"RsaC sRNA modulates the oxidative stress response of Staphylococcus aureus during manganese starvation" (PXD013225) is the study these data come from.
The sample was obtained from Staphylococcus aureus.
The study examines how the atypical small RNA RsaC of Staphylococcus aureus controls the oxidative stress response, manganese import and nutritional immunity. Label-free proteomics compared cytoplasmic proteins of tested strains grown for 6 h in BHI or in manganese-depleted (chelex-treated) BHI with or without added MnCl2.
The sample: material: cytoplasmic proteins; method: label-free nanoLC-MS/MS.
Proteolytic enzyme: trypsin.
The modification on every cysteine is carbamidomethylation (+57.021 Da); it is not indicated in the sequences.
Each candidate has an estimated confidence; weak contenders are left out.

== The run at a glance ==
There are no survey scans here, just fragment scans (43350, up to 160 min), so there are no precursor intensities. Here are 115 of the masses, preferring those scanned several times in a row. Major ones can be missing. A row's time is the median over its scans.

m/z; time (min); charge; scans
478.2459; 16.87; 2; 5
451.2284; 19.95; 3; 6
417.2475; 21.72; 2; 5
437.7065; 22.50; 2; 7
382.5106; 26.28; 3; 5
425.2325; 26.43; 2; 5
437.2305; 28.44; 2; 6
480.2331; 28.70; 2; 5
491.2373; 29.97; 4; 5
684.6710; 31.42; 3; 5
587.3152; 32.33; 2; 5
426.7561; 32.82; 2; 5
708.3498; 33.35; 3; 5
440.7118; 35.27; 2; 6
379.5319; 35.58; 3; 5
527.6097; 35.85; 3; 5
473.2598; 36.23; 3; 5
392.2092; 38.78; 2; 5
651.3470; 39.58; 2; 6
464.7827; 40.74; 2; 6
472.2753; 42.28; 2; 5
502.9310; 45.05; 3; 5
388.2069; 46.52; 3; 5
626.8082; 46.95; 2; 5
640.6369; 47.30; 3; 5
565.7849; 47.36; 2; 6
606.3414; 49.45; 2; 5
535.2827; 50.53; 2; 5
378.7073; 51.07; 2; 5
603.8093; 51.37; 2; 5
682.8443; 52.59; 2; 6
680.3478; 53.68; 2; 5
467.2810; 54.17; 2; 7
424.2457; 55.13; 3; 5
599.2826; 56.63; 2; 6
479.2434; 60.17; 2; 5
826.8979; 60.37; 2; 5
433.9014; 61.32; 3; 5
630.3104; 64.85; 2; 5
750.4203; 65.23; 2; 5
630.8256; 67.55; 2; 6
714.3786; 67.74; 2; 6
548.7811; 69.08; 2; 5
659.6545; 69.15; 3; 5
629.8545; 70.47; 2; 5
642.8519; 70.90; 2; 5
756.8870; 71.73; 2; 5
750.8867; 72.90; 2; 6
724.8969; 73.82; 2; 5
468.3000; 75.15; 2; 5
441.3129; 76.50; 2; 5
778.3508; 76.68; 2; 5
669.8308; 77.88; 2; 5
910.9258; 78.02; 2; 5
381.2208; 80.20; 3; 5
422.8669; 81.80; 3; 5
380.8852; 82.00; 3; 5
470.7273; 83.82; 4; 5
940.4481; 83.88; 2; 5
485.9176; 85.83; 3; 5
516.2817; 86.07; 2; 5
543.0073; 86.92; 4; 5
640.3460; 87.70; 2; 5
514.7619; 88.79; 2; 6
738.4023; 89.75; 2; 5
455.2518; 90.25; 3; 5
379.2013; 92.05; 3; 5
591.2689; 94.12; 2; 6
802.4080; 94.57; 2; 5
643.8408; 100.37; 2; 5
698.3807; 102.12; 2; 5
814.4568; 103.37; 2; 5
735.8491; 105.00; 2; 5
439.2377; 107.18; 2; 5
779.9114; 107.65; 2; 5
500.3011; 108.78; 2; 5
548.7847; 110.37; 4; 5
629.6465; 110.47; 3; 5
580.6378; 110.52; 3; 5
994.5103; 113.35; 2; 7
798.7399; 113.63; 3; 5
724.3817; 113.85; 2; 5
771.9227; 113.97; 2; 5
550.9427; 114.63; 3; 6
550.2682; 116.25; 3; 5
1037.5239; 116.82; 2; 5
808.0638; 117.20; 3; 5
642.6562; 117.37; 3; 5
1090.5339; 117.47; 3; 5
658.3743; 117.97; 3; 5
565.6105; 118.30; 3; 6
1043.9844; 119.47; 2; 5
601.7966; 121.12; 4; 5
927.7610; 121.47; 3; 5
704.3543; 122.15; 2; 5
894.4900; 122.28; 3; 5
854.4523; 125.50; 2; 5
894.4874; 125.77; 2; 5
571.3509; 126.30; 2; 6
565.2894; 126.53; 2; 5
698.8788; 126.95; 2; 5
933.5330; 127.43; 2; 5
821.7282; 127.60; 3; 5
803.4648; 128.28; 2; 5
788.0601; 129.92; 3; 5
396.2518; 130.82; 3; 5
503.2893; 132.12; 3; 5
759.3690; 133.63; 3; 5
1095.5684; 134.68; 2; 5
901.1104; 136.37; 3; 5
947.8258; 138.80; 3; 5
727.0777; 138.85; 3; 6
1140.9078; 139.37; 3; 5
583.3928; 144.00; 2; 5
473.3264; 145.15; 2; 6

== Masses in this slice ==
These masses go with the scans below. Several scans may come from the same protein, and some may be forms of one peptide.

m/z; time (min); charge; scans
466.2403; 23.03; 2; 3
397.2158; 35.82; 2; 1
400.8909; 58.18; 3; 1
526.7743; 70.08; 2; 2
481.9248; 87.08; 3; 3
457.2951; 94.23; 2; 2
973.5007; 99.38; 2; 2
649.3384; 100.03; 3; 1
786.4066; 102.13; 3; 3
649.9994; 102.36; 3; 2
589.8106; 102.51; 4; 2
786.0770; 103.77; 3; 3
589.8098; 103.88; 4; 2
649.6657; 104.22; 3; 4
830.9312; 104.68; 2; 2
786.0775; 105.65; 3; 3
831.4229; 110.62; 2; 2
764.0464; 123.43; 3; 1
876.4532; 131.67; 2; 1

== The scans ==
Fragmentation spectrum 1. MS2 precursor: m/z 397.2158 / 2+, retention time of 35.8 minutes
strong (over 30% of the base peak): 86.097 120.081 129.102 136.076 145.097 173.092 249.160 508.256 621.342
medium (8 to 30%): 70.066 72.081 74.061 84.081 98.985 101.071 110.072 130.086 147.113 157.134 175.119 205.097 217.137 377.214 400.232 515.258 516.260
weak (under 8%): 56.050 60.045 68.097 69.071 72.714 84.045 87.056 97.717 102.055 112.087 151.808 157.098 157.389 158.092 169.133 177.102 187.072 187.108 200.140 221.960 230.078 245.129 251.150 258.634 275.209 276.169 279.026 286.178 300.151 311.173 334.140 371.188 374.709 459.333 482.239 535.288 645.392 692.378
Proposed peptides:
1. TAIMTTR (99%)
Interpreted peaks: a1 74.06; imm(L/I) 86.10; imm(R-17) 112.09; a2 145.10; y1-17 158.09; b2 173.09; y1 175.12; y2 276.17; b3 286.18; y5^2 311.17; y3 377.21; y4 508.26; y5 621.34; y6 692.38

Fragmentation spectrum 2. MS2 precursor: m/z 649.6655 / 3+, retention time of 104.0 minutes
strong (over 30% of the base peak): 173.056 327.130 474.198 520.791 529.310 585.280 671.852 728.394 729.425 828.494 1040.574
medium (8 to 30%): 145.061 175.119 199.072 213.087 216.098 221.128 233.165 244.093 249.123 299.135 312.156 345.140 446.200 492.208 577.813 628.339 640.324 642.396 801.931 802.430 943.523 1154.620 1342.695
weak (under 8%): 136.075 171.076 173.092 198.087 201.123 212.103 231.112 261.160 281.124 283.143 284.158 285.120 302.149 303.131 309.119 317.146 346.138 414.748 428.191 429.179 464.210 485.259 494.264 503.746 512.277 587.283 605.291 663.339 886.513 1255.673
Proposed peptides:
1. N[Deamidated]GATFISTNPDVSIPKER (99%)
Interpreted peaks: a2 145.06; b2 173.06; internal AT 173.09; y1 175.12; internal IS 201.12; internal NP 212.10; internal PD 213.09; a3 216.10; internal TF-28 221.13; internal TF-18 231.11; internal FI-28 233.17; b3 244.09; internal TF 249.12; internal FI 261.16; internal STN-18 285.12; internal STN 303.13; internal PDV 312.16; a4 317.15; b4-18 327.13; b4 345.14; y7^2 414.75; b5-18 474.20; b5 492.21; y4-17 512.28; y9^2 520.79; y4 529.31; y10^2 577.81; b6-18 587.28; b6 605.29; y11^2 628.34; y5 642.40; y12-17^2 663.34; y12^2 671.85; y13^2 728.39; y6 729.43; y14^2 801.93; y14^2 iso1 802.43; y7 828.49; y8 943.52; y9 1040.57; y10 1154.62; y11 1255.67; y12 1342.70

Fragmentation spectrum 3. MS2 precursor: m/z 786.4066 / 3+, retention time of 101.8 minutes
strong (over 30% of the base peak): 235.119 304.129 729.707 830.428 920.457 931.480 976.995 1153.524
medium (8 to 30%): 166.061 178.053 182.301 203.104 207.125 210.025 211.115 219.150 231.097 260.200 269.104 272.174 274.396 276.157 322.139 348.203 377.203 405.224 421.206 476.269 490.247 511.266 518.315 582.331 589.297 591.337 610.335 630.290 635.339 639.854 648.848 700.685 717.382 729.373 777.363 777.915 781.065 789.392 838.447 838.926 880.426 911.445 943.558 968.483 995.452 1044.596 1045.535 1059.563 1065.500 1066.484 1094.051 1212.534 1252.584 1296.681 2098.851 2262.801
Proposed peptides:
1. GIPHLYVTN[Deamidated]NSTKTPEQVTEK (50%)
2. GIPHLYVTNN[Deamidated]STKTPEQVTEK (45%)
The fragments leave the site open.
Interpreted peaks, assuming the first: y2 276.16; internal IPH 348.20; y3 377.20; b4 405.22; y4 476.27; b9-17^2 490.25; internal PHLY 511.27; b5 518.32; internal PHLYV 610.34; y19^3 729.71; y14^2 789.39; y7 830.43; y15^2 838.93; y16-18^2 911.45; y16^2 920.46; y8 931.48; y17-17^2 968.48; y17^2 977.00; y18^2 1045.54; y9 1059.56; y19^2 1094.05

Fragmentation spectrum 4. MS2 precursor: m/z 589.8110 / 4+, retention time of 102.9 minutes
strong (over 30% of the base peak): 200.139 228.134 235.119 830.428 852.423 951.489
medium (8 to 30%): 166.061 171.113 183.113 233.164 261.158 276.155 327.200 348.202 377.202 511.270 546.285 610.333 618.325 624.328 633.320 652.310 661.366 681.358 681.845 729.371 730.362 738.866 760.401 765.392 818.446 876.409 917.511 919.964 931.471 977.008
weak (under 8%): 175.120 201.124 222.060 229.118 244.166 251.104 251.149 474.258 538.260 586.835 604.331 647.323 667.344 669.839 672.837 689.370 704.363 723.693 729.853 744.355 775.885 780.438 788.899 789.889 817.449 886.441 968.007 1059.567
Proposed peptides:
1. GIPHLYVTNNSTKTPEQVTEK (99%)
Interpreted peaks: b2 171.11; y2 276.16; internal KTP 327.20; internal IPH 348.20; y3 377.20; internal PHLY 511.27; b10-18^2 546.29; y5 604.33; internal PHLYV 610.33; y11^2 624.33; y12-17^2 672.84; y12^2 681.36; b13-18^2 704.36; y19^3 729.37; y13-17^2 729.85; b7 780.44; y14^2 788.90; y7 830.43; y16^2 919.96; y8 931.47; y9 1059.57

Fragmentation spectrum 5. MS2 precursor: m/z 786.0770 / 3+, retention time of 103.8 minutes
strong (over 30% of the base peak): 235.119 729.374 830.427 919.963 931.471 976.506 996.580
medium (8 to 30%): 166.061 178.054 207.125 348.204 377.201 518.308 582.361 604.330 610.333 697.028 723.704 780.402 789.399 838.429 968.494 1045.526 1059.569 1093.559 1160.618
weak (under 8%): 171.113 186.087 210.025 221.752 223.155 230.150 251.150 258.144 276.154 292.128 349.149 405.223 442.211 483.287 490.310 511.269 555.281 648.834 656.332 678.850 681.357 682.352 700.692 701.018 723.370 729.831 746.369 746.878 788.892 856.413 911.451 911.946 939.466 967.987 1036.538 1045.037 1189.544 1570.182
The same neutral mass as scan 4, in a different charge state. Shared peaks include that scan's y3, y5, y7, y8, y9, y12^2, y14^2 and y16^2.
Proposed peptides:
1. GIPHLYVTNNSTKTPEQVTEK (99%)
Interpreted peaks: b2 171.11; internal PH-28 207.13; internal HL-28 223.16; internal TK 230.15; internal PH 235.12; internal HL 251.15; y2-18 258.14; y2 276.15; internal IPH 348.20; y3 377.20; b4 405.22; a5 490.31; internal PHLY 511.27; b5 518.31; b10^2 555.28; y5 604.33; internal PHLYV 610.33; y12^2 681.36; y18^3 697.03; y13-18^2 729.37; parent-17^3 780.40; y14^2 788.89; y14^2 iso1 789.40; y7 830.43; y15^2 838.43; y16-17^2 911.45; y16-17^2 iso1 911.95; y16^2 919.96; y8 931.47; y17-17^2 967.99; y17-17^2 iso1 968.49; y17^2 976.51; y18^2 1045.04; y9 1059.57; y19^2 1093.56; y10 1160.62

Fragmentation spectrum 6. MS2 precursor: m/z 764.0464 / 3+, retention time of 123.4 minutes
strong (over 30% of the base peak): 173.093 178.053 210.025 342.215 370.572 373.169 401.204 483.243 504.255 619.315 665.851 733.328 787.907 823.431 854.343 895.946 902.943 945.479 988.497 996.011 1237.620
Proposed peptides: unidentified

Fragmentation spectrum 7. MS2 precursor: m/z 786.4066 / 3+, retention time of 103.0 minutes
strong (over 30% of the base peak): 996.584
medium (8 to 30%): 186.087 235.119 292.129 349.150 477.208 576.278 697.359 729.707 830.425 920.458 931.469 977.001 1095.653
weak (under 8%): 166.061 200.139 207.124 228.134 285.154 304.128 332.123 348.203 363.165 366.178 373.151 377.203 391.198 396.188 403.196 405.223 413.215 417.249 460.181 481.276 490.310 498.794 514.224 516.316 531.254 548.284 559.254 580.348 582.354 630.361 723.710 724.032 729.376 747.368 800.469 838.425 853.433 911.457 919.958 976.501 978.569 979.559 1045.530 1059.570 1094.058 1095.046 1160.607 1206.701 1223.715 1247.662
Proposed peptides:
1. GIPHLYVTN[Deamidated]NSTKTPEQVTEK (40%)
2. GIPHLYVTNN[Deamidated]STKTPEQVTEK (40%)
3. GIPHLYVTNNSTKTPEQVTEK via the M+1 peak (5%)
4. something else (15%)
Interpreted peaks, assuming the first: y3 377.20; b4 405.22; y19^3 729.71; y7 830.43; y16-18^2 911.46; y16^2 920.46; y8 931.47; y17^2 977.00; y18^2 1045.53; y9 1059.57; y19^2 1094.06; y10 1160.61; y11 1247.66

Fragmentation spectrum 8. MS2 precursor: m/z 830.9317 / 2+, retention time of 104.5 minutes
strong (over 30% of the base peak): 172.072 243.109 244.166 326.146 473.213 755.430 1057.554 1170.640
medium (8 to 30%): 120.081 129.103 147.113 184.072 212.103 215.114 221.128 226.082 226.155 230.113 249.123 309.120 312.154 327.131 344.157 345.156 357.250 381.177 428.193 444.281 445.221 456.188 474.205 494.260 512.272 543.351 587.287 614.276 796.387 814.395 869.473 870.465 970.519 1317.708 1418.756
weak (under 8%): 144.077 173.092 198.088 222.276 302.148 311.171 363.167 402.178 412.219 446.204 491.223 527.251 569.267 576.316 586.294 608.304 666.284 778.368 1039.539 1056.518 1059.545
Proposed peptides:
1. NGATFISTNPDVSIPK (99%)
Interpreted peaks: imm(F) 120.08; y1-18 129.10; a2 144.08; y1 147.11; b2 172.07; internal AT 173.09; internal NP 212.10; a3 215.11; internal TF-28 221.13; b3-17 226.08; y2-18 226.16; internal GAT 230.11; b3 243.11; y2 244.17; internal TF 249.12; internal PDV 312.15; b4-18 326.15; b4-17 327.13; b4 344.16; y3 357.25; y4 444.28; b5-18 473.21; b5 491.22; internal PDVSI 512.27; y5 543.35; b6-18 586.29; b6-17 587.29; y7 755.43; y8 869.47; y9 970.52; y10-18 1039.54; y10 1057.55; y11 1170.64; y12 1317.71; y13 1418.76

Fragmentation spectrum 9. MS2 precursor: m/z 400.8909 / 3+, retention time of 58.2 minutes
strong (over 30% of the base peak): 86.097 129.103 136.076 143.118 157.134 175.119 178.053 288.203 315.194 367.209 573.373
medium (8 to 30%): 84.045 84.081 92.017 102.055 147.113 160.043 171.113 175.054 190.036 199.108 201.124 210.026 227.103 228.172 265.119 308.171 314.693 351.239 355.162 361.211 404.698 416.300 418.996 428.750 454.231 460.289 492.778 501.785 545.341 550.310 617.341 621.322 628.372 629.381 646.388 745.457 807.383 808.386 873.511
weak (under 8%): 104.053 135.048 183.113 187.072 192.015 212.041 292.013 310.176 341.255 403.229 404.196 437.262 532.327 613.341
Proposed peptides:
1. TPEQVTEKLR (99%)
Interpreted peaks: imm(E-18) 84.05; imm(K-17) 84.08; imm(L/I) 86.10; imm(E) 102.06; a2 171.11; y1 175.12; b2 199.11; y2 288.20; y5-18^2 314.69; internal PEQ 355.16; y9^3 367.21; y3 416.30; y7-17^2 428.75; y7^2 437.26; internal PEQV 454.23; y8-18^2 492.78; y8^2 501.79; y4 545.34; y9^2 550.31; y5-18 628.37; y5 646.39; y6 745.46; y7 873.51

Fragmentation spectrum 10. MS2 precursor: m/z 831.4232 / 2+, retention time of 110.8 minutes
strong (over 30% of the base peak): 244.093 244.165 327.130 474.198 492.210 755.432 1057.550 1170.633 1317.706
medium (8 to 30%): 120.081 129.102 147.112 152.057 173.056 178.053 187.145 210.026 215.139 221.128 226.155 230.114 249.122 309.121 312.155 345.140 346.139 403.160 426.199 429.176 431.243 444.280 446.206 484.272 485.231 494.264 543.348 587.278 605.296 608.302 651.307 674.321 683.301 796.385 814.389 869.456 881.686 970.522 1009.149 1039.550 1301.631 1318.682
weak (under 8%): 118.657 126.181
Against scan 8, this peptide measures about 0.98 Da heavier. Recurring here: scan 8's y2, y4, y5, y7, y9, y10, y11 and y12. Shifted by that mass: scan 8's b2 to 173.06, b3 to 244.09, b4 to 345.14, b5 to 492.21.
Proposed peptides:
1. N[Deamidated]GATFISTNPDVSIPK (99%)
Interpreted peaks: imm(F) 120.08; y1-18 129.10; y1 147.11; b2 173.06; internal TF-28 221.13; y2-18 226.16; internal GAT 230.11; b3 244.09; y2 244.17; internal TF 249.12; internal PDV 312.16; b4-18 327.13; b4 345.14; internal NPDV 426.20; y4 444.28; b5-18 474.20; b5 492.21; y5 543.35; b6-18 587.28; b6 605.30; b7-18 674.32; y7 755.43; y9 970.52; y10-18 1039.55; y10 1057.55; y11 1170.63; y12 1317.71

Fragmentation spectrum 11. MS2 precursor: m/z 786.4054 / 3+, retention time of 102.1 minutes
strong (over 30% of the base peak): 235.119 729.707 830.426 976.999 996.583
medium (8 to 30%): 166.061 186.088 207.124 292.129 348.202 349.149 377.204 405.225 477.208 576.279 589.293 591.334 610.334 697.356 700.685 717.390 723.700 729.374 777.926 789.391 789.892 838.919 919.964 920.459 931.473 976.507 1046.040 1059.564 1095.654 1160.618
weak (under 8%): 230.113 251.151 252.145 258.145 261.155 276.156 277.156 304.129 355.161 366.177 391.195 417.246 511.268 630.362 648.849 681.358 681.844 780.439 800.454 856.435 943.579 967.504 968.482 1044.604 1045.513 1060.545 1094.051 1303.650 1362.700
Against scan 4, the neutral mass is about 0.98 Da heavier. Recurring here: scan 4's b7, y2, y3, y7, y8 and y9. Shifted by that mass, divided by the ion's charge: scan 4's y12^2 to 681.84, y14^2 to 789.39, y16^2 to 920.46, y19^3 to 729.71.
Proposed peptides:
1. GIPHLYVTNN[Deamidated]STKTPEQVTEK (55%)
2. GIPHLYVTN[Deamidated]NSTKTPEQVTEK (45%)
The fragments leave the site open.
Interpreted peaks, assuming the first: y2-18 258.15; y2 276.16; internal IPH 348.20; internal PEQ 355.16; y3 377.20; b4 405.23; internal PHLY 511.27; internal PHLYV 610.33; y12^2 681.84; y18^3 697.36; y19^3 729.71; b7 780.44; y14^2 789.39; y14^2 iso1 789.89; y7 830.43; y15^2 838.92; y16^2 920.46; y8 931.47; y17-17^2 968.48; y17^2 977.00; y18^2 1045.51; y9 1059.56; y19^2 1094.05; y10 1160.62; y12 1362.70

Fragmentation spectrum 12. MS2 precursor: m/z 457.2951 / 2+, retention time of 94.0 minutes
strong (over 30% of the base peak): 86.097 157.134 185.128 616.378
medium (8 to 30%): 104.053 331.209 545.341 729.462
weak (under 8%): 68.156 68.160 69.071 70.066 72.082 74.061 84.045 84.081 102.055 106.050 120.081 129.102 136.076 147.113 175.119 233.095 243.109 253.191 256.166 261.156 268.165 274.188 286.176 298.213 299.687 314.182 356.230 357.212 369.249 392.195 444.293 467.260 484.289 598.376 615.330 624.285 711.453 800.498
Proposed peptides:
1. LAIATLGVR (99%)
Interpreted peaks: imm(V) 72.08; imm(T) 74.06; imm(L/I) 86.10; a2 157.13; y1 175.12; b2 185.13; internal AIA 256.17; internal IAT-18 268.17; y2 274.19; internal IAT 286.18; b3 298.21; y6-18^2 299.69; y3-17 314.18; y3 331.21; y7-18^2 356.23; internal AIAT 357.21; b4 369.25; y4 444.29; y5 545.34; y6 616.38; y7-18 711.45; y7 729.46; y8 800.50

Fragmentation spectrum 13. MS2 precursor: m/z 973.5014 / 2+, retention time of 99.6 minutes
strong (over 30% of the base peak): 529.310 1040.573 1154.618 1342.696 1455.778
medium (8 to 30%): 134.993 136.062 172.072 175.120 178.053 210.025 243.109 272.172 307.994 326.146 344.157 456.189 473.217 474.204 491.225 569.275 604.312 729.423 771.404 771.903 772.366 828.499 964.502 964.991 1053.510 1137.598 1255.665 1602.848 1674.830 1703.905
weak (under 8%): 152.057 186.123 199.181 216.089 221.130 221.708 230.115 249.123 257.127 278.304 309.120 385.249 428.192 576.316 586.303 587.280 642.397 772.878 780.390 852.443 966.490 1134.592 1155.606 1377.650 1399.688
Relative to scan 2, the neutral mass is about 0.99 Da lighter. Shared peaks include that scan's y4, y5, y6, y7, y9, y10, y11 and y12. Shifted by that mass: that scan's b2 to 172.07, b3 to 243.11, b4 to 344.16, b5 to 491.23, b6 to 604.31.
Proposed peptides:
1. NGATFISTNPDVSIPKER (99%)
Interpreted peaks: b2 172.07; y1 175.12; internal TF-28 221.13; internal GAT 230.12; b3 243.11; internal TF 249.12; b4-18 326.15; b4 344.16; b5-18 473.22; b5-17 474.20; b5 491.23; y4 529.31; a6 576.32; b6-18 586.30; b6-17 587.28; b6 604.31; y5 642.40; y6 729.42; y7 828.50; parent-18^2 964.50; parent-17^2 964.99; y9 1040.57; y10-17 1137.60; y10 1154.62; y11 1255.67; y12 1342.70; b14-18 1399.69; y13 1455.78; y14 1602.85; y15 1703.91

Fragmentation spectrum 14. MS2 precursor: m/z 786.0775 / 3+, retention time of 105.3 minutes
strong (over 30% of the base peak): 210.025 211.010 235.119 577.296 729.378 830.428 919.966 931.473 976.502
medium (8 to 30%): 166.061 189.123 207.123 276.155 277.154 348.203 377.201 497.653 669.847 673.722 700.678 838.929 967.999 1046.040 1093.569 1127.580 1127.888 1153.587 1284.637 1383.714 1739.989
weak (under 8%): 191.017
The same precursor as scan 5. Shared peaks include that scan's y2, y3, y7, y8, y16^2, y17^2 and y19^2.
Proposed peptides:
1. GIPHLYVTNNSTKTPEQVTEK (90%)
Interpreted peaks: y2 276.16; internal IPH 348.20; y3 377.20; y13-18^2 729.38; y7 830.43; y16^2 919.97; y8 931.47; y17-17^2 968.00; y17^2 976.50; y19^2 1093.57

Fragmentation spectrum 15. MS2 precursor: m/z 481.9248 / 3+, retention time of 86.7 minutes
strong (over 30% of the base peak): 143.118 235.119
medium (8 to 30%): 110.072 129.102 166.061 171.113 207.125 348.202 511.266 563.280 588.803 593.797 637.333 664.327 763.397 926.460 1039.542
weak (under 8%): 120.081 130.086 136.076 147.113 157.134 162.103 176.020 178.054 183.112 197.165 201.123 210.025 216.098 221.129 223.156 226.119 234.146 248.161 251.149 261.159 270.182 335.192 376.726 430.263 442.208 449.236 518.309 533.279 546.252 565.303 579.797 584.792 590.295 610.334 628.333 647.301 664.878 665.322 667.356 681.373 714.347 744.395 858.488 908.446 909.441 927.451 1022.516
Against scan 5, the neutral mass is about 912.46 Da lighter. Recurring here: scan 5's b2 and b5. Shifted by that mass, divided by the ion's charge: scan 5's y9 to 147.11 (y1 here), y10 to 248.16 (y2 here), y18^2 to 588.80 (y10^2 here), y19^2 to 637.33 (y11^2 here).
Proposed peptides:
1. GIPHLYVTNNSTK (99%)
Interpreted peaks: imm(H) 110.07; y1-18 129.10; y1-17 130.09; imm(Y) 136.08; a2 143.12; y1 147.11; b2 171.11; internal VT-18 183.11; internal VT 201.12; internal PH-28 207.13; internal TN 216.10; internal HL-28 223.16; internal PH 235.12; y2 248.16; internal HL 251.15; y3 335.19; internal IPH 348.20; y4 449.24; y9-18^2 511.27; b5 518.31; y5-17 546.25; y5 563.28; y10-18^2 579.80; y10^2 588.80; b11-17^2 590.30; internal PHLYV 610.33; y11^2 637.33; y6-17 647.30; y6 664.33; b6 681.37; y7 763.40; y8-18 908.45; y8-17 909.44; y8 926.46; y9-17 1022.52; y9 1039.54

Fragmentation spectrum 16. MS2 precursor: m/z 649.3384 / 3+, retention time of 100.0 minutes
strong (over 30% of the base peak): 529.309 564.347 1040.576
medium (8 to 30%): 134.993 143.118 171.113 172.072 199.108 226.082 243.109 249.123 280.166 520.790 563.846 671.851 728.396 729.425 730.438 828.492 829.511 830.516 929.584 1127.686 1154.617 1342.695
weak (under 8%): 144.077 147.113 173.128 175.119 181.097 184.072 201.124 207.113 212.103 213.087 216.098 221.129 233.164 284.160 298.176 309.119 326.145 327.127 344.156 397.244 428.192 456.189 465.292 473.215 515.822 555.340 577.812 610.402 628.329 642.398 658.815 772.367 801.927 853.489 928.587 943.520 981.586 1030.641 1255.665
Same neutral mass as scan 13, at another charge and at about the same time. Recurring here: that scan's y4, y5, y6, y7, y9, y10, y11 and y12.
Proposed peptides:
1. NGATFISTNPDVSIPKER (99%)
Interpreted peaks: a2 144.08; b2 172.07; y1 175.12; b3-17 226.08; b3 243.11; internal SIP-18 280.17; internal SIP 298.18; b4-18 326.15; b4-17 327.13; b4 344.16; internal VSIP 397.24; b5-18 473.22; y9^2 520.79; y4 529.31; y10^2 577.81; y11^2 628.33; y5 642.40; y12^2 671.85; y13^2 728.40; y6 729.43; y14^2 801.93; y7 828.49; y8 943.52; y9 1040.58; y10 1154.62; y11 1255.67; y12 1342.70

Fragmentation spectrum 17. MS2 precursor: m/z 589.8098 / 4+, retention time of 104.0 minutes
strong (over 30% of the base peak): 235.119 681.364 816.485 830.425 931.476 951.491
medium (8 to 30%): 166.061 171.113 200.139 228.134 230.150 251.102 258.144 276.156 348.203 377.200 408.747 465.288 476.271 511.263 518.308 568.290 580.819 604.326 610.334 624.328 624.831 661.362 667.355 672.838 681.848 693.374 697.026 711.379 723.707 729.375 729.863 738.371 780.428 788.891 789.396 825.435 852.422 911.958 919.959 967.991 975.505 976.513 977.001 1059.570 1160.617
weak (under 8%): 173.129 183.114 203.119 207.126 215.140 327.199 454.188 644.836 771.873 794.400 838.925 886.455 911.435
Same neutral mass as scan 14, in a different charge state. Recurring here: scan 14's y2, y3, y7, y8, y16^2 and y17^2.
Proposed peptides:
1. GIPHLYVTNNSTKTPEQVTEK (99%)
Interpreted peaks: b2 171.11; internal QV-28 200.14; b4^2 203.12; internal QV 228.13; internal TK 230.15; internal PH 235.12; y2-18 258.14; y2 276.16; internal IPH 348.20; y3 377.20; y4 476.27; internal PHLY 511.26; b5 518.31; y10^2 580.82; y5 604.33; internal PHLYV 610.33; y11^2 624.33; y11^2 iso1 624.83; y12-17^2 672.84; b6 681.36; y18^3 697.03; internal PHLYVT 711.38; y19^3 729.38; y13-17^2 729.86; y13^2 738.37; y14^2 788.89; y14^2 iso1 789.40; y7 830.43; y16-17^2 911.44; y16^2 919.96; y8 931.48; y17-17^2 967.99; y17^2 976.51; y9 1059.57; y10 1160.62

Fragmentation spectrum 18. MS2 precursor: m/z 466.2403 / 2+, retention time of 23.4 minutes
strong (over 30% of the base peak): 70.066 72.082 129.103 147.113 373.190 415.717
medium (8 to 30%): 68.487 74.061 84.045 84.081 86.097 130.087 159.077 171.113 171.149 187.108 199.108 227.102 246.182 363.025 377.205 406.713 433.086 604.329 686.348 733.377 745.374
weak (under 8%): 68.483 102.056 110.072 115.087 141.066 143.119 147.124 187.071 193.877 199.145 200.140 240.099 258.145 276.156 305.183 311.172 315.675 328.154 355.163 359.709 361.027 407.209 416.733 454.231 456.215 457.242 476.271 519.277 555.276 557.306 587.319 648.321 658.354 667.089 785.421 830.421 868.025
Against scan 9, this peptide measures about 269.18 Da lighter. Shared peaks include scan 9's b2. Moved by the same mass: scan 9's y3 to 147.11 (y1 here), y4 to 276.16 (y2 here), y5 to 377.21 (y3 here), y6 to 476.27 (y4 here), y7 to 604.33 (y5 here).
Proposed peptides:
1. TPEQVTEK (99%)
Interpreted peaks: imm(P) 70.07; imm(V) 72.08; a1 74.06; imm(E-18) 84.05; imm(K-17) 84.08; imm(E) 102.06; y1-18 129.10; y1-17 130.09; y1 147.11; a2 171.11; b2 199.11; internal PE 227.10; y2-18 258.15; y2 276.16; b3 328.15; internal PEQ 355.16; y3 377.21; y7-18^2 406.71; y7-17^2 407.21; y7^2 415.72; internal PEQV 454.23; b4 456.22; parent-18^2 457.24; y4 476.27; b5 555.28; y5 604.33; y6 733.38; y7 830.42

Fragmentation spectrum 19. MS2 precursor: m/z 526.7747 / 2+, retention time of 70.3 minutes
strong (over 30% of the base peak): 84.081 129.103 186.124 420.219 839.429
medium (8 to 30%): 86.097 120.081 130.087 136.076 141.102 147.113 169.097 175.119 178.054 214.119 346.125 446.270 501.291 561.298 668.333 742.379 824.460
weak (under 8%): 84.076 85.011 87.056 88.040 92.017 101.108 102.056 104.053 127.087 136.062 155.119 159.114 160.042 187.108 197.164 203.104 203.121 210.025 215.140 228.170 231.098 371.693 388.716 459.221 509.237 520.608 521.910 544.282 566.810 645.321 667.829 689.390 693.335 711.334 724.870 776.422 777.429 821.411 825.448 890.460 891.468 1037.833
Proposed peptides:
1. NVPPTYSFK (99%)
Interpreted peaks: imm(K-17) 84.08; a1 87.06; imm(K) 101.11; imm(F) 120.08; y1-18 129.10; y1-17 130.09; imm(Y) 136.08; y1 147.11; a2 186.12; b2 214.12; y6^2 371.69; y7^2 420.22; internal PPTY 459.22; y4 544.28; y5 645.32; y6 742.38; y7-18 821.41; y7 839.43
Probable co-eluting peptide: KLTEDVNSKDTAVR/3 at m/z 525.95, with y1 175.12; y4 446.27; y5 561.30; y6 689.39; y7 776.42

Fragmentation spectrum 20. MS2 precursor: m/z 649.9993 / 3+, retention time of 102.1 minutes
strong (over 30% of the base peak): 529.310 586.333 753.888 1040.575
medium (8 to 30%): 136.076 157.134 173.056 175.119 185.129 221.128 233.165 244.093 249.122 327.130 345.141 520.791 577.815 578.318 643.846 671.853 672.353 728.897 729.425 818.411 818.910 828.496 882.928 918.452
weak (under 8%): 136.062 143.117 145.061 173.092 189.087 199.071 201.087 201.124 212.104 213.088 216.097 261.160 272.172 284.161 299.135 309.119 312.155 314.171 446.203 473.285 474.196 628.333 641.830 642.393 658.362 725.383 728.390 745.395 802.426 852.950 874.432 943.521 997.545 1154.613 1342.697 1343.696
Proposed peptides:
1. N[Deamidated]GATFISTNPDVSIPKER via the M+1 peak (90%)
Interpreted peaks: a2 145.06; b2 173.06; y1 175.12; a3 216.10; b3 244.09; internal PDV 312.16; b4-18 327.13; b4 345.14; b5-18 474.20; y9^2 520.79; y4 529.31; y10^2 577.82; y10^2 iso1 578.32; y11^2 628.33; y5 642.39; y12^2 671.85; y12^2 iso1 672.35; y13^2 728.39; y13^2 iso1 728.90; y6 729.43; y7 828.50; y8 943.52; y9 1040.58; y10 1154.61; y12 1342.70; y12 iso1 1343.70

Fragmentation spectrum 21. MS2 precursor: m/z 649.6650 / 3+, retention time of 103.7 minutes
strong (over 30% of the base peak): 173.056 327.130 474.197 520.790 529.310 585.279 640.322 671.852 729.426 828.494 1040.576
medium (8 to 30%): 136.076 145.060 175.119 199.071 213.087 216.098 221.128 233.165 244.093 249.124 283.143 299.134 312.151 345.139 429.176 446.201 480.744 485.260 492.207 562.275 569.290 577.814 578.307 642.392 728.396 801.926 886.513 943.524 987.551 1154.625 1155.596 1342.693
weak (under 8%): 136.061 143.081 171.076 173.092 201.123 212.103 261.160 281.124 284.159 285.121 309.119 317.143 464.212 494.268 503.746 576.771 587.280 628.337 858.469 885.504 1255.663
Same precursor as scan 2 and at about the same time. The peaks in common include scan 2's y10, y10^2, y11, y11^2, y12, y12^2, y13^2 and y14^2.
Proposed peptides:
1. N[Deamidated]GATFISTNPDVSIPKER (99%)
Interpreted peaks: a2 145.06; b2 173.06; internal AT 173.09; y1 175.12; internal IS 201.12; internal NP 212.10; internal PD 213.09; a3 216.10; internal TF-28 221.13; internal FI-28 233.17; b3 244.09; internal TF 249.12; internal FI 261.16; a4 317.14; b4-18 327.13; b4 345.14; a5 464.21; b5-18 474.20; b5 492.21; y9^2 520.79; y4 529.31; y10^2 577.81; b6-18 587.28; y11^2 628.34; y5 642.39; y12^2 671.85; y13^2 728.40; y6 729.43; y14^2 801.93; y7 828.49; y8 943.52; y9 1040.58; y10 1154.63; y11 1255.66; y12 1342.69

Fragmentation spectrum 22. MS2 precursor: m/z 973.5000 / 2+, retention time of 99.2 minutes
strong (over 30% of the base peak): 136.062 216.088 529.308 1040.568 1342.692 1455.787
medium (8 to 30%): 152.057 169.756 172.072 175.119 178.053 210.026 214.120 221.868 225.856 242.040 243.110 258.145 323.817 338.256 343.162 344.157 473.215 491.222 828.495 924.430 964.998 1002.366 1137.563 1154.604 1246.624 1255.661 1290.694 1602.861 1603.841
The same precursor as scan 13 and at about the same time. Shared peaks include scan 13's y4, y7, y9, y10, y11, y12, y13 and y14.
Proposed peptides:
1. NGATFISTNPDVSIPKER (99%)
Interpreted peaks: b2 172.07; y1 175.12; b3 243.11; internal KE 258.15; b4 344.16; b5-18 473.22; b5 491.22; y4 529.31; y7 828.50; parent-17^2 965.00; y9 1040.57; y10 1154.60; y11 1255.66; y12 1342.69; y13 1455.79; y14 1602.86

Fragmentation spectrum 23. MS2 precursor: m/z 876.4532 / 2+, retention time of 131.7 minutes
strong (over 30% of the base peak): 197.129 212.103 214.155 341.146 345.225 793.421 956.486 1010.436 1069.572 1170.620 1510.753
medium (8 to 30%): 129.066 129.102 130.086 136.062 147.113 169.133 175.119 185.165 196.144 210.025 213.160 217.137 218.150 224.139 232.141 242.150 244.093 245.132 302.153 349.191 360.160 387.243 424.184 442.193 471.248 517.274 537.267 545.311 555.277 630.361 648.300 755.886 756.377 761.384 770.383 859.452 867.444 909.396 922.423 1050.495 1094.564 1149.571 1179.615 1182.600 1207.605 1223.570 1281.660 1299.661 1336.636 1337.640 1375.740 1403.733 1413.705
Proposed peptides:
1. QLPNETIYYLGDIGR (99%)
Interpreted peaks: y1 175.12; internal PN 212.10; a2 214.16; b2-18 224.14; y2 232.14; b2 242.15; internal NE 244.09; internal PNE 341.15; y3 345.23; internal PNET 442.19; y5 517.27; internal PNETI 555.28; y6 630.36; y13^2 755.89; y7 793.42; parent-18^2 867.44; y8 956.49; y9 1069.57; y10 1170.62; y11-18 1281.66; y11 1299.66; y12 1413.71; y13 1510.75

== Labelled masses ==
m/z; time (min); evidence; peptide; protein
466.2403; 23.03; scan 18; TPEQVTEK; nagD
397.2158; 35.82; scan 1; TAIMTTR; murI
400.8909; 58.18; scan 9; TPEQVTEKLR; nagD
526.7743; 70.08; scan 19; NVPPTYSFK; nagD
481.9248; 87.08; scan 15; GIPHLYVTNNSTK; nagD
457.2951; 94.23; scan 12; LAIATLGVR; nagD
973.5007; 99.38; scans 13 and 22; NGATFISTNPDVSIPKER; nagD
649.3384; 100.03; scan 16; NGATFISTNPDVSIPKER; nagD
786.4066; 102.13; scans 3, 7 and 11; GIPHLYVTNN[Deamidated]STKTPEQVTEK (site uncertain); nagD
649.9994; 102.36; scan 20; N[Deamidated]GATFISTNPDVSIPKER via the M+1 peak; nagD
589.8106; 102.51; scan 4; GIPHLYVTNNSTKTPEQVTEK; nagD
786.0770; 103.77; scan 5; GIPHLYVTNNSTKTPEQVTEK; nagD
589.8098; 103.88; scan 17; GIPHLYVTNNSTKTPEQVTEK; nagD
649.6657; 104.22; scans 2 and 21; N[Deamidated]GATFISTNPDVSIPKER; nagD
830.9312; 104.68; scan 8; NGATFISTNPDVSIPK; nagD
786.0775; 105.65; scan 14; GIPHLYVTNNSTKTPEQVTEK; nagD
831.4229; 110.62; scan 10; N[Deamidated]GATFISTNPDVSIPK; nagD
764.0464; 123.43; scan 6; unknown; -
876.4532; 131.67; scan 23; QLPNETIYYLGDIGR; murI

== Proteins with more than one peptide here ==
- Scans 1 and 23: 2 peptides of Glutamate racemase (murI, P63637). These scans cover residues 24-38 and 101-107 of its 266 residues.
- Scans 2, 3, 4, 5, 7, 8, 9, 10, 11, 12, 13, 14, 15, 16, 17, 18, 19, 20, 21 and 22: 8 peptides of Acid sugar phosphatase (nagD, Q99VE8). These scans cover residues 36-58, 130-156 and 240-248 of its 259 residues.